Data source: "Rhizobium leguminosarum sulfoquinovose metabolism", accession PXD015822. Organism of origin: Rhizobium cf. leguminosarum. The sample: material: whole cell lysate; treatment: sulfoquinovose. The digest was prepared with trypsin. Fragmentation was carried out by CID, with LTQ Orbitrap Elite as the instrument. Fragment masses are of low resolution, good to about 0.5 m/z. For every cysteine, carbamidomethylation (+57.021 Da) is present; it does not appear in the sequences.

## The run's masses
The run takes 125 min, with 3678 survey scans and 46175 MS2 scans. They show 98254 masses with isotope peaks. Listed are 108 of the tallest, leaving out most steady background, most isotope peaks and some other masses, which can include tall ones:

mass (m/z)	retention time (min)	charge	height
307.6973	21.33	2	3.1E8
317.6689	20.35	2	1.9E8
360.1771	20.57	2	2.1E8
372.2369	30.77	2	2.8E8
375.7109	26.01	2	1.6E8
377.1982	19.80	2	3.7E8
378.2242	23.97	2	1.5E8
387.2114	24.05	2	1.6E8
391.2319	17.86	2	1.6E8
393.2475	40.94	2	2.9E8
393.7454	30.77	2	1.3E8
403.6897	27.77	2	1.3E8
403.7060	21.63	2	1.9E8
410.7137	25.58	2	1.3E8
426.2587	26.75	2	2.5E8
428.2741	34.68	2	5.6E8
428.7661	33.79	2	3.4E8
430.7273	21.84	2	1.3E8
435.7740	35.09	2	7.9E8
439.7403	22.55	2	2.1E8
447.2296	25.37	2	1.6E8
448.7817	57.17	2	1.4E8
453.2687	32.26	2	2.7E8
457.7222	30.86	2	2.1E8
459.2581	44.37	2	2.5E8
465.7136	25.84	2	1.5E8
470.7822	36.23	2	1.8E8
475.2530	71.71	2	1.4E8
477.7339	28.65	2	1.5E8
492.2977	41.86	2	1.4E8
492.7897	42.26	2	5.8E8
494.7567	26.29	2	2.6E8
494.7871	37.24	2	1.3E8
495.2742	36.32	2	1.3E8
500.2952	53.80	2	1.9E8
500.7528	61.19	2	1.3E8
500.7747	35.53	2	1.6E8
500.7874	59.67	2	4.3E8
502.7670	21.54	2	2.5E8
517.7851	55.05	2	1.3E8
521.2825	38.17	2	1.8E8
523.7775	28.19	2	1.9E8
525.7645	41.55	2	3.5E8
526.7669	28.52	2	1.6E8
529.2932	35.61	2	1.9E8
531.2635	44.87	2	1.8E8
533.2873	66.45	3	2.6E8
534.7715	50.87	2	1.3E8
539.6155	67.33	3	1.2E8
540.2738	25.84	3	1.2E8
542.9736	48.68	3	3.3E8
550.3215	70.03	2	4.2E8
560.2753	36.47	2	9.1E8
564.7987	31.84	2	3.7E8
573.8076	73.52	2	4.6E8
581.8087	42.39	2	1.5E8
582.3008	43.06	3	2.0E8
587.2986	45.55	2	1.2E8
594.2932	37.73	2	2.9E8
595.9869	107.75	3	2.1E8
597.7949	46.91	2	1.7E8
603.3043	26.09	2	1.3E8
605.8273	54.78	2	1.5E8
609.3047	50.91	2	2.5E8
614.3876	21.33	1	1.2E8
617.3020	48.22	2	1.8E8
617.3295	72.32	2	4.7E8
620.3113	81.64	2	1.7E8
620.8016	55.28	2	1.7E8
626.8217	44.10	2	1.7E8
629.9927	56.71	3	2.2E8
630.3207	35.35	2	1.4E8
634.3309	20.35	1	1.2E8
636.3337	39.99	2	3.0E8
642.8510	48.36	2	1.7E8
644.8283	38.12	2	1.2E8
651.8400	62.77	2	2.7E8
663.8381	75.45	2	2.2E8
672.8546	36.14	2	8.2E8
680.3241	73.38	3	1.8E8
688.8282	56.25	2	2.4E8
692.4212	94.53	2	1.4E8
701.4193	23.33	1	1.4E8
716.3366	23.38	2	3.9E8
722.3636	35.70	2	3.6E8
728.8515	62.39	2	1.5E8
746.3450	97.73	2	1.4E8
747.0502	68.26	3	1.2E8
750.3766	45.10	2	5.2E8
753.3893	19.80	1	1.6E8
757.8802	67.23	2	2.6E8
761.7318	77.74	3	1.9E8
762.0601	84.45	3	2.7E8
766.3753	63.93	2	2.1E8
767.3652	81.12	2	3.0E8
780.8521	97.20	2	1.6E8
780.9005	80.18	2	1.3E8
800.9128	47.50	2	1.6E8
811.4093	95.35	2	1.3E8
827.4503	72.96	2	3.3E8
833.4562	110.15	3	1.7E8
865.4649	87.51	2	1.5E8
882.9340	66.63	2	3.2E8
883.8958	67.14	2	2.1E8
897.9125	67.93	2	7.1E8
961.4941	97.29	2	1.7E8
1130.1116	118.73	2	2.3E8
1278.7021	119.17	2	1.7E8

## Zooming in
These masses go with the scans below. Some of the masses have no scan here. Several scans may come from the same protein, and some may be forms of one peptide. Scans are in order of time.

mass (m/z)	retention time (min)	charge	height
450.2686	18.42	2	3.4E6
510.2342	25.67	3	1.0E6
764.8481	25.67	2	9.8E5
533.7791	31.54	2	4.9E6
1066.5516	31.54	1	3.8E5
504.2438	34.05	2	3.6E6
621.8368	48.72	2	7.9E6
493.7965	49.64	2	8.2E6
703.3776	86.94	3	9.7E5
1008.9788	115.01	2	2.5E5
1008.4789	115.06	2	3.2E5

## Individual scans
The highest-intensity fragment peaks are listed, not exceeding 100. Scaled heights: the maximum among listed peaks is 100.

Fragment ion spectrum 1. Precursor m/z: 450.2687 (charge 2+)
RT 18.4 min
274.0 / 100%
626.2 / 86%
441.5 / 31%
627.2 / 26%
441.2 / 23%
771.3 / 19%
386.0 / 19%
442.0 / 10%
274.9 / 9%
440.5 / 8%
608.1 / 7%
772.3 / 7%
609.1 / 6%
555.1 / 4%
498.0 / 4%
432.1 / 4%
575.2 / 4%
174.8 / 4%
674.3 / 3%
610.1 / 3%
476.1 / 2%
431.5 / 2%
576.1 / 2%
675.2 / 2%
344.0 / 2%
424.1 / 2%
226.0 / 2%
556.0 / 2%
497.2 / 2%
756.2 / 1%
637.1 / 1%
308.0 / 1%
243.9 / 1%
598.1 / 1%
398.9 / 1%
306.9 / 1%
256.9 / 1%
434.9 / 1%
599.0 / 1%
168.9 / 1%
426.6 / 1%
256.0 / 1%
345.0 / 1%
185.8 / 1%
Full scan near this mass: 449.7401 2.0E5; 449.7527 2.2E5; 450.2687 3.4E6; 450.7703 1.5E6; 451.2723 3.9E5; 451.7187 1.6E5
Possible peptides:
1. KPVVSDVR - 99%
Ion assignments:
y1 174.8
y2 274.0
y7++ 386.0
p-H2O++ 441.5
y4 476.1
y5 575.2
b6-H2O 608.1
b6 626.2
b6 iso1 627.2
y6 674.3
y6 iso1 675.2
y7 771.3
y7 iso1 772.3

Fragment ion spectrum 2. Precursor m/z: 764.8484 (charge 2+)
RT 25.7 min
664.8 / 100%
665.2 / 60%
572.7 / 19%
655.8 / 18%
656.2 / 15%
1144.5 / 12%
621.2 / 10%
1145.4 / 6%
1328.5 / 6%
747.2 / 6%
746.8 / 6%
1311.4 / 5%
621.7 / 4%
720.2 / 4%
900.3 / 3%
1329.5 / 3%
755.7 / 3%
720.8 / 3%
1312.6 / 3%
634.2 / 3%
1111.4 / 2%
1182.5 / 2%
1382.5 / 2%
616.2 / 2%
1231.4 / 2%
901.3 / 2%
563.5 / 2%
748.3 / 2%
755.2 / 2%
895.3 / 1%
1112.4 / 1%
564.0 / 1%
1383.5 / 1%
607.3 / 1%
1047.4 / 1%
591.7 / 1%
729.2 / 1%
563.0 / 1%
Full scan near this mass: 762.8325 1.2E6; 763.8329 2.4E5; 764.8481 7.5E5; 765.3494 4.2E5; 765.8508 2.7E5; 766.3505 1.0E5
Possible peptides:
1. AEPSPFHEASEEAK - 99%
Ion assignments:
y10++ 572.7
y6 634.2
y12-H2O++ 655.8
y12++ 664.8
y13-H2O++ 720.2
p-H2O++ 755.7
b8 895.3
y8 900.3
y8 iso1 901.3
y10 1144.5
y10 iso1 1145.4
b11 1182.5
b12 1311.4
b12 iso1 1312.6
y12 1328.5
y12 iso1 1329.5
b13 1382.5
b13 iso1 1383.5

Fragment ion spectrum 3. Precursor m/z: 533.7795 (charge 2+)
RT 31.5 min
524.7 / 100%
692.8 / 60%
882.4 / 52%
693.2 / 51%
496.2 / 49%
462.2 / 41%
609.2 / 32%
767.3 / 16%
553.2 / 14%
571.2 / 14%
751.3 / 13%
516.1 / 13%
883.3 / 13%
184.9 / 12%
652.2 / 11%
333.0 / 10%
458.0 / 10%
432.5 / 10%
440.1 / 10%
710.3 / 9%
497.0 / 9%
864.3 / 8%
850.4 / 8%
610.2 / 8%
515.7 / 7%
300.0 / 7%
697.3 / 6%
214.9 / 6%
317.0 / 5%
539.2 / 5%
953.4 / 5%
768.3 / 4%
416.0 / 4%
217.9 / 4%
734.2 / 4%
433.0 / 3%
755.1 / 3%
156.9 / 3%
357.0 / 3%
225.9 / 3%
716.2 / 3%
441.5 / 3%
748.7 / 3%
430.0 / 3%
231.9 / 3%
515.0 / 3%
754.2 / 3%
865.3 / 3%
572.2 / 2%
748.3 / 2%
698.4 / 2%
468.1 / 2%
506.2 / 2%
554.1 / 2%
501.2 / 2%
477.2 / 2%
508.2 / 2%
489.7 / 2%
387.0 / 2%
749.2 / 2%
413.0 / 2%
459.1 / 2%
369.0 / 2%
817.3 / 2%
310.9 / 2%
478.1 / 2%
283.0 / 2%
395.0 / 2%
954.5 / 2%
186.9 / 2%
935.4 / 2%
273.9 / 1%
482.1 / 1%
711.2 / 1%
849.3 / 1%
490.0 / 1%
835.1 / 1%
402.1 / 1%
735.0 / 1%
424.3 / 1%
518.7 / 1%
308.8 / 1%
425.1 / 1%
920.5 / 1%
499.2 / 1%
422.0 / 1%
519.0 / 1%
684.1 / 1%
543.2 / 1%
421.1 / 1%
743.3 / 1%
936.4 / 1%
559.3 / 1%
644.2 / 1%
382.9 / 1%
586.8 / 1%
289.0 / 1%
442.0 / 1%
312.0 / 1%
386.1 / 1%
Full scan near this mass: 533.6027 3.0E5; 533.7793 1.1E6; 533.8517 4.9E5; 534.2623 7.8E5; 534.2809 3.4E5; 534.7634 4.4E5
Possible peptides:
1. LADGTIYTGR - 99%
Ion assignments:
b2 184.9
y2-NH3 214.9
y2 231.9
b3 300.0
y3 333.0
b4 357.0
b5-H2O 440.1
b5 458.0
b5 iso1 459.1
y9++ 477.2
y4 496.2
y4 iso1 497.0
p-H2O++ 524.7
b6-H2O 553.2
b6-H2O iso1 554.1
b6 571.2
b6 iso1 572.2
y5 609.2
y5 iso1 610.2
y6 710.3
y6 iso1 711.2
b7-H2O 716.2
b7 734.2
y7 767.3
y7 iso1 768.3
y8-H2O or a9 864.3
y8 882.4
y8 iso1 883.3
y9 953.4
y9 iso1 954.5

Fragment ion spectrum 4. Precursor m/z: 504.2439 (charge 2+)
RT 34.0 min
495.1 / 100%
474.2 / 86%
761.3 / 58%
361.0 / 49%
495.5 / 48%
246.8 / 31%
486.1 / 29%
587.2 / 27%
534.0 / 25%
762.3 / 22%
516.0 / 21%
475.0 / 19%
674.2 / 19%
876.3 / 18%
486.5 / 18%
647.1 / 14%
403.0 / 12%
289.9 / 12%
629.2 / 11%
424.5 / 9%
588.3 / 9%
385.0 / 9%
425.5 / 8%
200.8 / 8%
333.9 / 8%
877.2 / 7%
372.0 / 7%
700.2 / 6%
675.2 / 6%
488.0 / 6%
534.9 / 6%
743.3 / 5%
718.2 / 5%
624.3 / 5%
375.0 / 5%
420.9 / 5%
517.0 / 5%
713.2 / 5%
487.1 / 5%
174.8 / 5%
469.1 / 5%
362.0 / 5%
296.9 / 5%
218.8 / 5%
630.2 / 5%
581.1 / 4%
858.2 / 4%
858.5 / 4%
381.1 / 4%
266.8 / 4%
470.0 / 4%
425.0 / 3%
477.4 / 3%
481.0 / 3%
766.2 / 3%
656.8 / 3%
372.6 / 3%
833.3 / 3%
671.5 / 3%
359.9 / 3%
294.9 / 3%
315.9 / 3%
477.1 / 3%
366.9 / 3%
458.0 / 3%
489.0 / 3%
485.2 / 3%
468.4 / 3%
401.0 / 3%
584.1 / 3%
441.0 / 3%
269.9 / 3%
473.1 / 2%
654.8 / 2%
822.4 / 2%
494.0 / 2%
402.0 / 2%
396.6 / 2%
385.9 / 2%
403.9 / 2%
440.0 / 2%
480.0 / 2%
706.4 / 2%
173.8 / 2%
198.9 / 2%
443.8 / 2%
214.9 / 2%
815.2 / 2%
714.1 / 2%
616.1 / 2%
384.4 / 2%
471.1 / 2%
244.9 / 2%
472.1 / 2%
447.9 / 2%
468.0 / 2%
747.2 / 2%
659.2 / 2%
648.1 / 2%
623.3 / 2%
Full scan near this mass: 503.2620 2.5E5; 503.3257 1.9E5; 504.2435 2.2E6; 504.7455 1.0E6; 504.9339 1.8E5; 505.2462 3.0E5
Possible peptides:
1. MDSSIIADR - 99%
Ion assignments:
a2 218.8
b2 246.8
y2 289.9
b3-H2O 315.9
b3 333.9
y3 361.0
y3 iso1 362.0
b4-H2O 403.0
b4-H2O iso1 403.9
b4 420.9
y4 474.2
y4 iso1 475.0
p-H2O++ 495.1
b5-H2O 516.0
b5-H2O iso1 517.0
b5 534.0
b5 iso1 534.9
y5 587.2
y5 iso1 588.3
b6-H2O 629.2
b6-H2O iso1 630.2
b6 647.1
b6 iso1 648.1
y6 674.2
y6 iso1 675.2
b7-H2O 700.2
b7 718.2
y7-H2O 743.3
y7 761.3
y7 iso1 762.3
b8-H2O 815.2
b8 833.3
y8-H2O 858.2
y8 876.3
y8 iso1 877.2

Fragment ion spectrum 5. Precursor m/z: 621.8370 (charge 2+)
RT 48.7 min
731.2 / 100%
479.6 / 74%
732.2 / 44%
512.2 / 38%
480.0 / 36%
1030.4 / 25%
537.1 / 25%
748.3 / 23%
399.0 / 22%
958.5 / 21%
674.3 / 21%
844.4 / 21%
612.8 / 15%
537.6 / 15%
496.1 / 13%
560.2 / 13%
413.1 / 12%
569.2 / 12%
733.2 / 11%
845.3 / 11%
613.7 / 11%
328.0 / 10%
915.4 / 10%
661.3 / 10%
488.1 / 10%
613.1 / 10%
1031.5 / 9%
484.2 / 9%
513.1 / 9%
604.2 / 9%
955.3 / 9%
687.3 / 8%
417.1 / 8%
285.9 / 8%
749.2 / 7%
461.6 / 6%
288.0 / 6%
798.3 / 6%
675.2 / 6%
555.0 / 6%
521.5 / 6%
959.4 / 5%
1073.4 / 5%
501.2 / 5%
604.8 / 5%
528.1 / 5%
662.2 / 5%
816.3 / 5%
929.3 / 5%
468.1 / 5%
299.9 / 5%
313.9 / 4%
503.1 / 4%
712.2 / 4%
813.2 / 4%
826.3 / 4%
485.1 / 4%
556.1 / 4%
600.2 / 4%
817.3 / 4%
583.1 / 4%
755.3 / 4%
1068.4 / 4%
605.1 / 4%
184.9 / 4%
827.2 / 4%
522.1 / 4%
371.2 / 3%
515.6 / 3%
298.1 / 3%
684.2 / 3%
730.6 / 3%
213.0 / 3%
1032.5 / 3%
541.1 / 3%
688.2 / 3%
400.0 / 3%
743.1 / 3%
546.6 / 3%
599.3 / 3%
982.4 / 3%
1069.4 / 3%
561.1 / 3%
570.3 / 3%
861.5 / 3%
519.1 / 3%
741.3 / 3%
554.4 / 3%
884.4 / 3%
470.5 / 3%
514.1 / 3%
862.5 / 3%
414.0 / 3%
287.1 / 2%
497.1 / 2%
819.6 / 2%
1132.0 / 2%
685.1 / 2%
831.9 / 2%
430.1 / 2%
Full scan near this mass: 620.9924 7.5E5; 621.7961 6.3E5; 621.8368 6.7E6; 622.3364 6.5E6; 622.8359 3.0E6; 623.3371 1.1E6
Possible peptides:
1. LVDAIGGEAEIR - 99%
Ion assignments:
b2 213.0
y2 288.0
b3 328.0
a4 371.2
b4 399.0
y3 417.1
a5 484.2
y4 488.1
b5 512.2
b5 iso1 513.1
b6 569.2
b6 iso1 570.3
y5-H2O 599.3
y5-NH3 600.2
p-H2O++ 612.8
y6 674.3
y6 iso1 675.2
y7 731.2
y7 iso1 732.2
b8 755.3
y8 844.4
y8 iso1 845.3
y9 915.4
b10 955.3
y10 1030.4
y10 iso1 1031.5
b11 1068.4
b11 iso1 1069.4

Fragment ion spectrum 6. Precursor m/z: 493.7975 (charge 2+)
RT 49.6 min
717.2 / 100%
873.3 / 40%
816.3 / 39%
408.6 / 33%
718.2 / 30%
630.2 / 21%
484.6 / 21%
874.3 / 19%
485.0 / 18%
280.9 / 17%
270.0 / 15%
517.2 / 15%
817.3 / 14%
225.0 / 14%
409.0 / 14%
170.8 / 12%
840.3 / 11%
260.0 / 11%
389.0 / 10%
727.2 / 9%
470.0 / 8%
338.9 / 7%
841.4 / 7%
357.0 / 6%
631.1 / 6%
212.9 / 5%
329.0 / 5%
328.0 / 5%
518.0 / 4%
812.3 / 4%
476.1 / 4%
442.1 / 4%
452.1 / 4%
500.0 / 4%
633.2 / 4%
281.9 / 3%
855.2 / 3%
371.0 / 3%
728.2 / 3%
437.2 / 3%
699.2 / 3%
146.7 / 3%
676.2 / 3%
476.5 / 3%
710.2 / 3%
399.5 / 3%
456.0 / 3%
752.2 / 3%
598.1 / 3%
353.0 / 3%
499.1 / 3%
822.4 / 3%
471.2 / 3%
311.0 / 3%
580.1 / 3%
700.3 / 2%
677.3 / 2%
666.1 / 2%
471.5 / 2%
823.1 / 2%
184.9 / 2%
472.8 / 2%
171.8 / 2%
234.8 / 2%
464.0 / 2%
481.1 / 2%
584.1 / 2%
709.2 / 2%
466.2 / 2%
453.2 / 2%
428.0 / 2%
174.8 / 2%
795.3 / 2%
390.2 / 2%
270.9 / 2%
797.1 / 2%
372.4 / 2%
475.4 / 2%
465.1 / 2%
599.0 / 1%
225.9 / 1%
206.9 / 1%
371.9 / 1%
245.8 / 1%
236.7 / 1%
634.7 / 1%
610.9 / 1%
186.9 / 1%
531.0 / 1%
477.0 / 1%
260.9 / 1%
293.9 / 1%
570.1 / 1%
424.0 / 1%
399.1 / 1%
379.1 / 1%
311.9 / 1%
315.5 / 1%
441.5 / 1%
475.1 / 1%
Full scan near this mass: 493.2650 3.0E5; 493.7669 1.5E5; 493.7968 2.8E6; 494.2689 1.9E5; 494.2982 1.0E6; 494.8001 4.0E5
Possible peptides:
1. IGVSLQEIK - 99%
Ion assignments:
b2 170.8
y2 260.0
b3 270.0
a4 329.0
b4-H2O 338.9
b4 357.0
y3-H2O 371.0
y3 389.0
y3 iso1 390.2
y7++ 408.6
a5 442.1
b5-H2O 452.1
b5 470.0
b5 iso1 471.2
p-H2O++ 484.6
y4-H2O 499.1
y4 517.2
y4 iso1 518.0
b6-H2O 580.1
b6 598.1
b6 iso1 599.0
y5 630.2
y5 iso1 631.1
b7-NH3 710.2
y6 717.2
y6 iso1 718.2
b7 727.2
b7 iso1 728.2
a8 812.3
y7 816.3
y7 iso1 817.3
b8 840.3
b8 iso1 841.4
y8 873.3
y8 iso1 874.3

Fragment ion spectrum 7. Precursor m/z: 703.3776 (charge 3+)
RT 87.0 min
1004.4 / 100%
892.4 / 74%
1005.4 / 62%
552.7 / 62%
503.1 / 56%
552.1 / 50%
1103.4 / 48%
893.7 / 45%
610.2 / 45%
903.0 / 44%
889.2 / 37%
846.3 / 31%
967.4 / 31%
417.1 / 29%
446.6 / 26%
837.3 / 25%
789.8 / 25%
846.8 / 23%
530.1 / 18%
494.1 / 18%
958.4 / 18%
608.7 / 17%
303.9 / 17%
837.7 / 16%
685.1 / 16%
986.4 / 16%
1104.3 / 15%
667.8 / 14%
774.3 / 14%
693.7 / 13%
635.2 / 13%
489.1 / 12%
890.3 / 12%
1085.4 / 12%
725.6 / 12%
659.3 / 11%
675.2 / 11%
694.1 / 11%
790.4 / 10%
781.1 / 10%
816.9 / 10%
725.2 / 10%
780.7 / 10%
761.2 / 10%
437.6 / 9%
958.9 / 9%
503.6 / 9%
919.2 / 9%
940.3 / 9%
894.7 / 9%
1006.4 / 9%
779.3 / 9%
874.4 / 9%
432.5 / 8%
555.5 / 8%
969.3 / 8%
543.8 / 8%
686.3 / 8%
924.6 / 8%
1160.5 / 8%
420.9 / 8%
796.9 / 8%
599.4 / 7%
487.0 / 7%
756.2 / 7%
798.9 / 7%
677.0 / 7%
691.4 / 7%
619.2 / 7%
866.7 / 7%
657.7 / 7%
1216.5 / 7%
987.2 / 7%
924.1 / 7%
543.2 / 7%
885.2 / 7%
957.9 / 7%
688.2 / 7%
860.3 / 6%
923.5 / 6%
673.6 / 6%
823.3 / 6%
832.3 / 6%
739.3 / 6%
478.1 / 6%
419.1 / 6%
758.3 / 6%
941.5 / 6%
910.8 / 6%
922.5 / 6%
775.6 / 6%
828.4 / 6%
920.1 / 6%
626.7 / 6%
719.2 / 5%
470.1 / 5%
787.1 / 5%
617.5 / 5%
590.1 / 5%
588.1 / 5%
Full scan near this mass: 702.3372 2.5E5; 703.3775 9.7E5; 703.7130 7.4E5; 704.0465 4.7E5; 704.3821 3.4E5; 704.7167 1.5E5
Possible peptides:
1. IAHVTISGLIVDDDELLER - 99%
Ion assignments:
y2 303.9
y3 417.1
b9-H2O++ 437.6
b9++ 446.6
b10++ 503.1
y4 530.1
y9++ 552.1
y10++ 608.7
b12++ 610.2
b6 635.2
y5 659.3
b13++ 667.8
y12++ 693.7
b14++ 725.2
y6 774.3
b8 779.3
b15-H2O++ 780.7
b15++ 789.8
b16-H2O++ 837.3
b16++ 846.3
b9-H2O 874.4
y7 889.2
y7 iso1 890.3
b9 892.4
y16++ 893.7
b17++ 903.0
b18-H2O++ 958.4
b18++ 967.4
y8 1004.4
y9 1103.4
y9 iso1 1104.3
y10 1216.5

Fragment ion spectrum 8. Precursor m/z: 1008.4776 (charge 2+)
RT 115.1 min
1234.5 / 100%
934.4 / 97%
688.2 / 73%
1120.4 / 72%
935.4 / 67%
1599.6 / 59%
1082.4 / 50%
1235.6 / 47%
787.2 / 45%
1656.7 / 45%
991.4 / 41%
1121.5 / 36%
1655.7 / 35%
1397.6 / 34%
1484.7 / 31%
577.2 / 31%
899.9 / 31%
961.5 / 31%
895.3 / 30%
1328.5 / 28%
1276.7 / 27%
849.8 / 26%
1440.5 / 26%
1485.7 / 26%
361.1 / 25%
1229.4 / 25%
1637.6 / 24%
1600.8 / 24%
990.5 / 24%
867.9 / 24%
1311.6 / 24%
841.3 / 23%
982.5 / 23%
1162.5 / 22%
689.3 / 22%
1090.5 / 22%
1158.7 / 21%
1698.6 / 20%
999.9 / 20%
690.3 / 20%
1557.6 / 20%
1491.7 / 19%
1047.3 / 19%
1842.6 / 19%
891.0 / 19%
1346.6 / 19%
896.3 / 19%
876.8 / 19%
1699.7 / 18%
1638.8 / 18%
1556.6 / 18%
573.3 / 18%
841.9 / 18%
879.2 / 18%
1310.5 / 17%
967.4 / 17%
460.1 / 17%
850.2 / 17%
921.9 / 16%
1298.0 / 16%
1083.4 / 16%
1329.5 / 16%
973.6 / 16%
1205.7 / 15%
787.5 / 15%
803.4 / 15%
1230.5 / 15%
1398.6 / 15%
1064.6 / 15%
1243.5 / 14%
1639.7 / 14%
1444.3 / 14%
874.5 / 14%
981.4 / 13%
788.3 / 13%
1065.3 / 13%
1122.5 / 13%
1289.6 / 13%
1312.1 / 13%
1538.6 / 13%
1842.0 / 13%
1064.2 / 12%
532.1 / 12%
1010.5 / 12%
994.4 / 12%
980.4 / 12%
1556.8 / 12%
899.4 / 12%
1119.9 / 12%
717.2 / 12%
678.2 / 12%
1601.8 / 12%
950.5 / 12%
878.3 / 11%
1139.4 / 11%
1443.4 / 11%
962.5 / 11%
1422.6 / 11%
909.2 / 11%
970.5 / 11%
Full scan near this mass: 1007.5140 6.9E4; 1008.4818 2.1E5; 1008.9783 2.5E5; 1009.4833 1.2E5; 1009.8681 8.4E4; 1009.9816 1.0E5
Possible peptides:
1. SMVVDSYNWFVDLVADR - 99%
Ion assignments:
y3 361.1
y4 460.1
b5 532.1
y5 573.3
y6 688.2
y6 iso1 689.3
y7 787.2
y14++ 849.8
b8-H2O 878.3
b8-NH3 879.2
y15++ 899.9
y8 934.4
y8 iso1 935.4
b9-NH3 1065.3
b9 1082.4
b9 iso1 1083.4
y9 1120.4
y9 iso1 1121.5
b10 1229.4
b10 iso1 1230.5
y10 1234.5
y10 iso1 1235.6
b11-H2O 1310.5
b11 1328.5
b11 iso1 1329.5
y11 1397.6
y11 iso1 1398.6
b12 1443.4
y12 1484.7
y12 iso1 1485.7
b13-H2O 1538.6
b13 1556.6
y13 1599.6
y13 iso1 1600.8
b14-H2O 1637.6
b14-H2O iso1 1638.8
b14 1655.7
b14 iso1 1656.7
y14 1698.6
y14 iso1 1699.7

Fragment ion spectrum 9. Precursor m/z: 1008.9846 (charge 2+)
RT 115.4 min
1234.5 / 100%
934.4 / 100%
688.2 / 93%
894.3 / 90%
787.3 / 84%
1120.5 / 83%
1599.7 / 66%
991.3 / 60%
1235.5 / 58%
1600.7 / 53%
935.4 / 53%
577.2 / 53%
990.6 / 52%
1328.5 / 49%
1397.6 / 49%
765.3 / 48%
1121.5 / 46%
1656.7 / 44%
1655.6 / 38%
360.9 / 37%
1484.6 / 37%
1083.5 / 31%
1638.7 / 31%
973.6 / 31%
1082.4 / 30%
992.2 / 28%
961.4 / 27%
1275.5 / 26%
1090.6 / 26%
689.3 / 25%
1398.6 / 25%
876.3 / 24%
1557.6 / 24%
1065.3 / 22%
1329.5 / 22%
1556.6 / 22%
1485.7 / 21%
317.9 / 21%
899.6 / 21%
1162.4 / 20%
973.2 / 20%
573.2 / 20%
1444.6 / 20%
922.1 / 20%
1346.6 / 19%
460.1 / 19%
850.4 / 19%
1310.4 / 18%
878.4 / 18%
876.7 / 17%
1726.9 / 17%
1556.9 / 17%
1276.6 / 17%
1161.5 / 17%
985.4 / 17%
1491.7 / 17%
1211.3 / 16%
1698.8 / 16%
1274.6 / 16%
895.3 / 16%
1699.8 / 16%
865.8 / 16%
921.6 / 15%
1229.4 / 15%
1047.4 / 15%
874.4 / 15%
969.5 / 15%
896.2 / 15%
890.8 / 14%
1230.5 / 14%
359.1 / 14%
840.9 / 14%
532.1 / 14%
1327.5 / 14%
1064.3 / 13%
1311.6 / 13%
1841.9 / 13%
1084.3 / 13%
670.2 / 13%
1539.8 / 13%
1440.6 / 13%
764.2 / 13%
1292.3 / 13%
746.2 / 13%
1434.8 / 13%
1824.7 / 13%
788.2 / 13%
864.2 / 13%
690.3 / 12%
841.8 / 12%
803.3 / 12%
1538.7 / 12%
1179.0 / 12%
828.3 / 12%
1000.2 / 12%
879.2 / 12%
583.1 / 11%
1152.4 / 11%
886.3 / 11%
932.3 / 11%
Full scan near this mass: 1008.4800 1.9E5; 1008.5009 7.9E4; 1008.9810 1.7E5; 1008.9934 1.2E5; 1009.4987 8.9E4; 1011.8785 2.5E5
Possible peptides:
1. SMVVDSYNWFVDLVADR at M+1 - 99%
Ion assignments:
y3 360.9
y4 460.1
b5 532.1
y5 573.2
y6-H2O 670.2
y6 688.2
y6 iso1 689.3
b7-H2O 764.2
y7 787.3
y7 iso1 788.2
b8-H2O 878.4
y15++ 899.6
y8 934.4
y8 iso1 935.4
b9-H2O 1064.3
b9-NH3 1065.3
b9 1082.4
y9 1120.5
y9 iso1 1121.5
b10 1229.4
b10 iso1 1230.5
y10 1234.5
y10 iso1 1235.5
b11-H2O 1310.4
b11 1328.5
b11 iso1 1329.5
y11 1397.6
y11 iso1 1398.6
y12 1484.6
y12 iso1 1485.7
b13 1556.6
y13 1599.7
y13 iso1 1600.7
b14-NH3 1638.7
b14 1655.6
b14 iso1 1656.7
y14 1698.8
y14 iso1 1699.8
b16-NH3 1824.7
b16 1841.9

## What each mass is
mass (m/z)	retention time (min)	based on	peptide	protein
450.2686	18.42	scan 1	KPVVSDVR	sppA
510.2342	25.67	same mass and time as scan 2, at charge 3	AEPSPFHEASEEAK	sppA
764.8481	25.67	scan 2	AEPSPFHEASEEAK	sppA
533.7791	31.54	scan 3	LADGTIYTGR	sppA
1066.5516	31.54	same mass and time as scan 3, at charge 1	LADGTIYTGR	sppA
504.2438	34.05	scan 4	MDSSIIADR	sppA
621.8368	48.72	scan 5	LVDAIGGEAEIR	sppA
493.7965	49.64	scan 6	IGVSLQEIK	sppA
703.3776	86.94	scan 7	IAHVTISGLIVDDDELLER	sppA
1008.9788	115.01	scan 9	SMVVDSYNWFVDLVADR at M+1	sppA
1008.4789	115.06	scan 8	SMVVDSYNWFVDLVADR	sppA

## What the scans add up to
- Scans 1, 2, 3, 4, 5, 6, 7, 8 and 9: 8 peptides of Clp protease (sppA, A0A179BZM3, Rhizobium leguminosarum). These scans cover residues 1-9, 49-67, 108-115, 159-167, 173-186, 191-207, 218-227 and 234-245 of its 316 residues.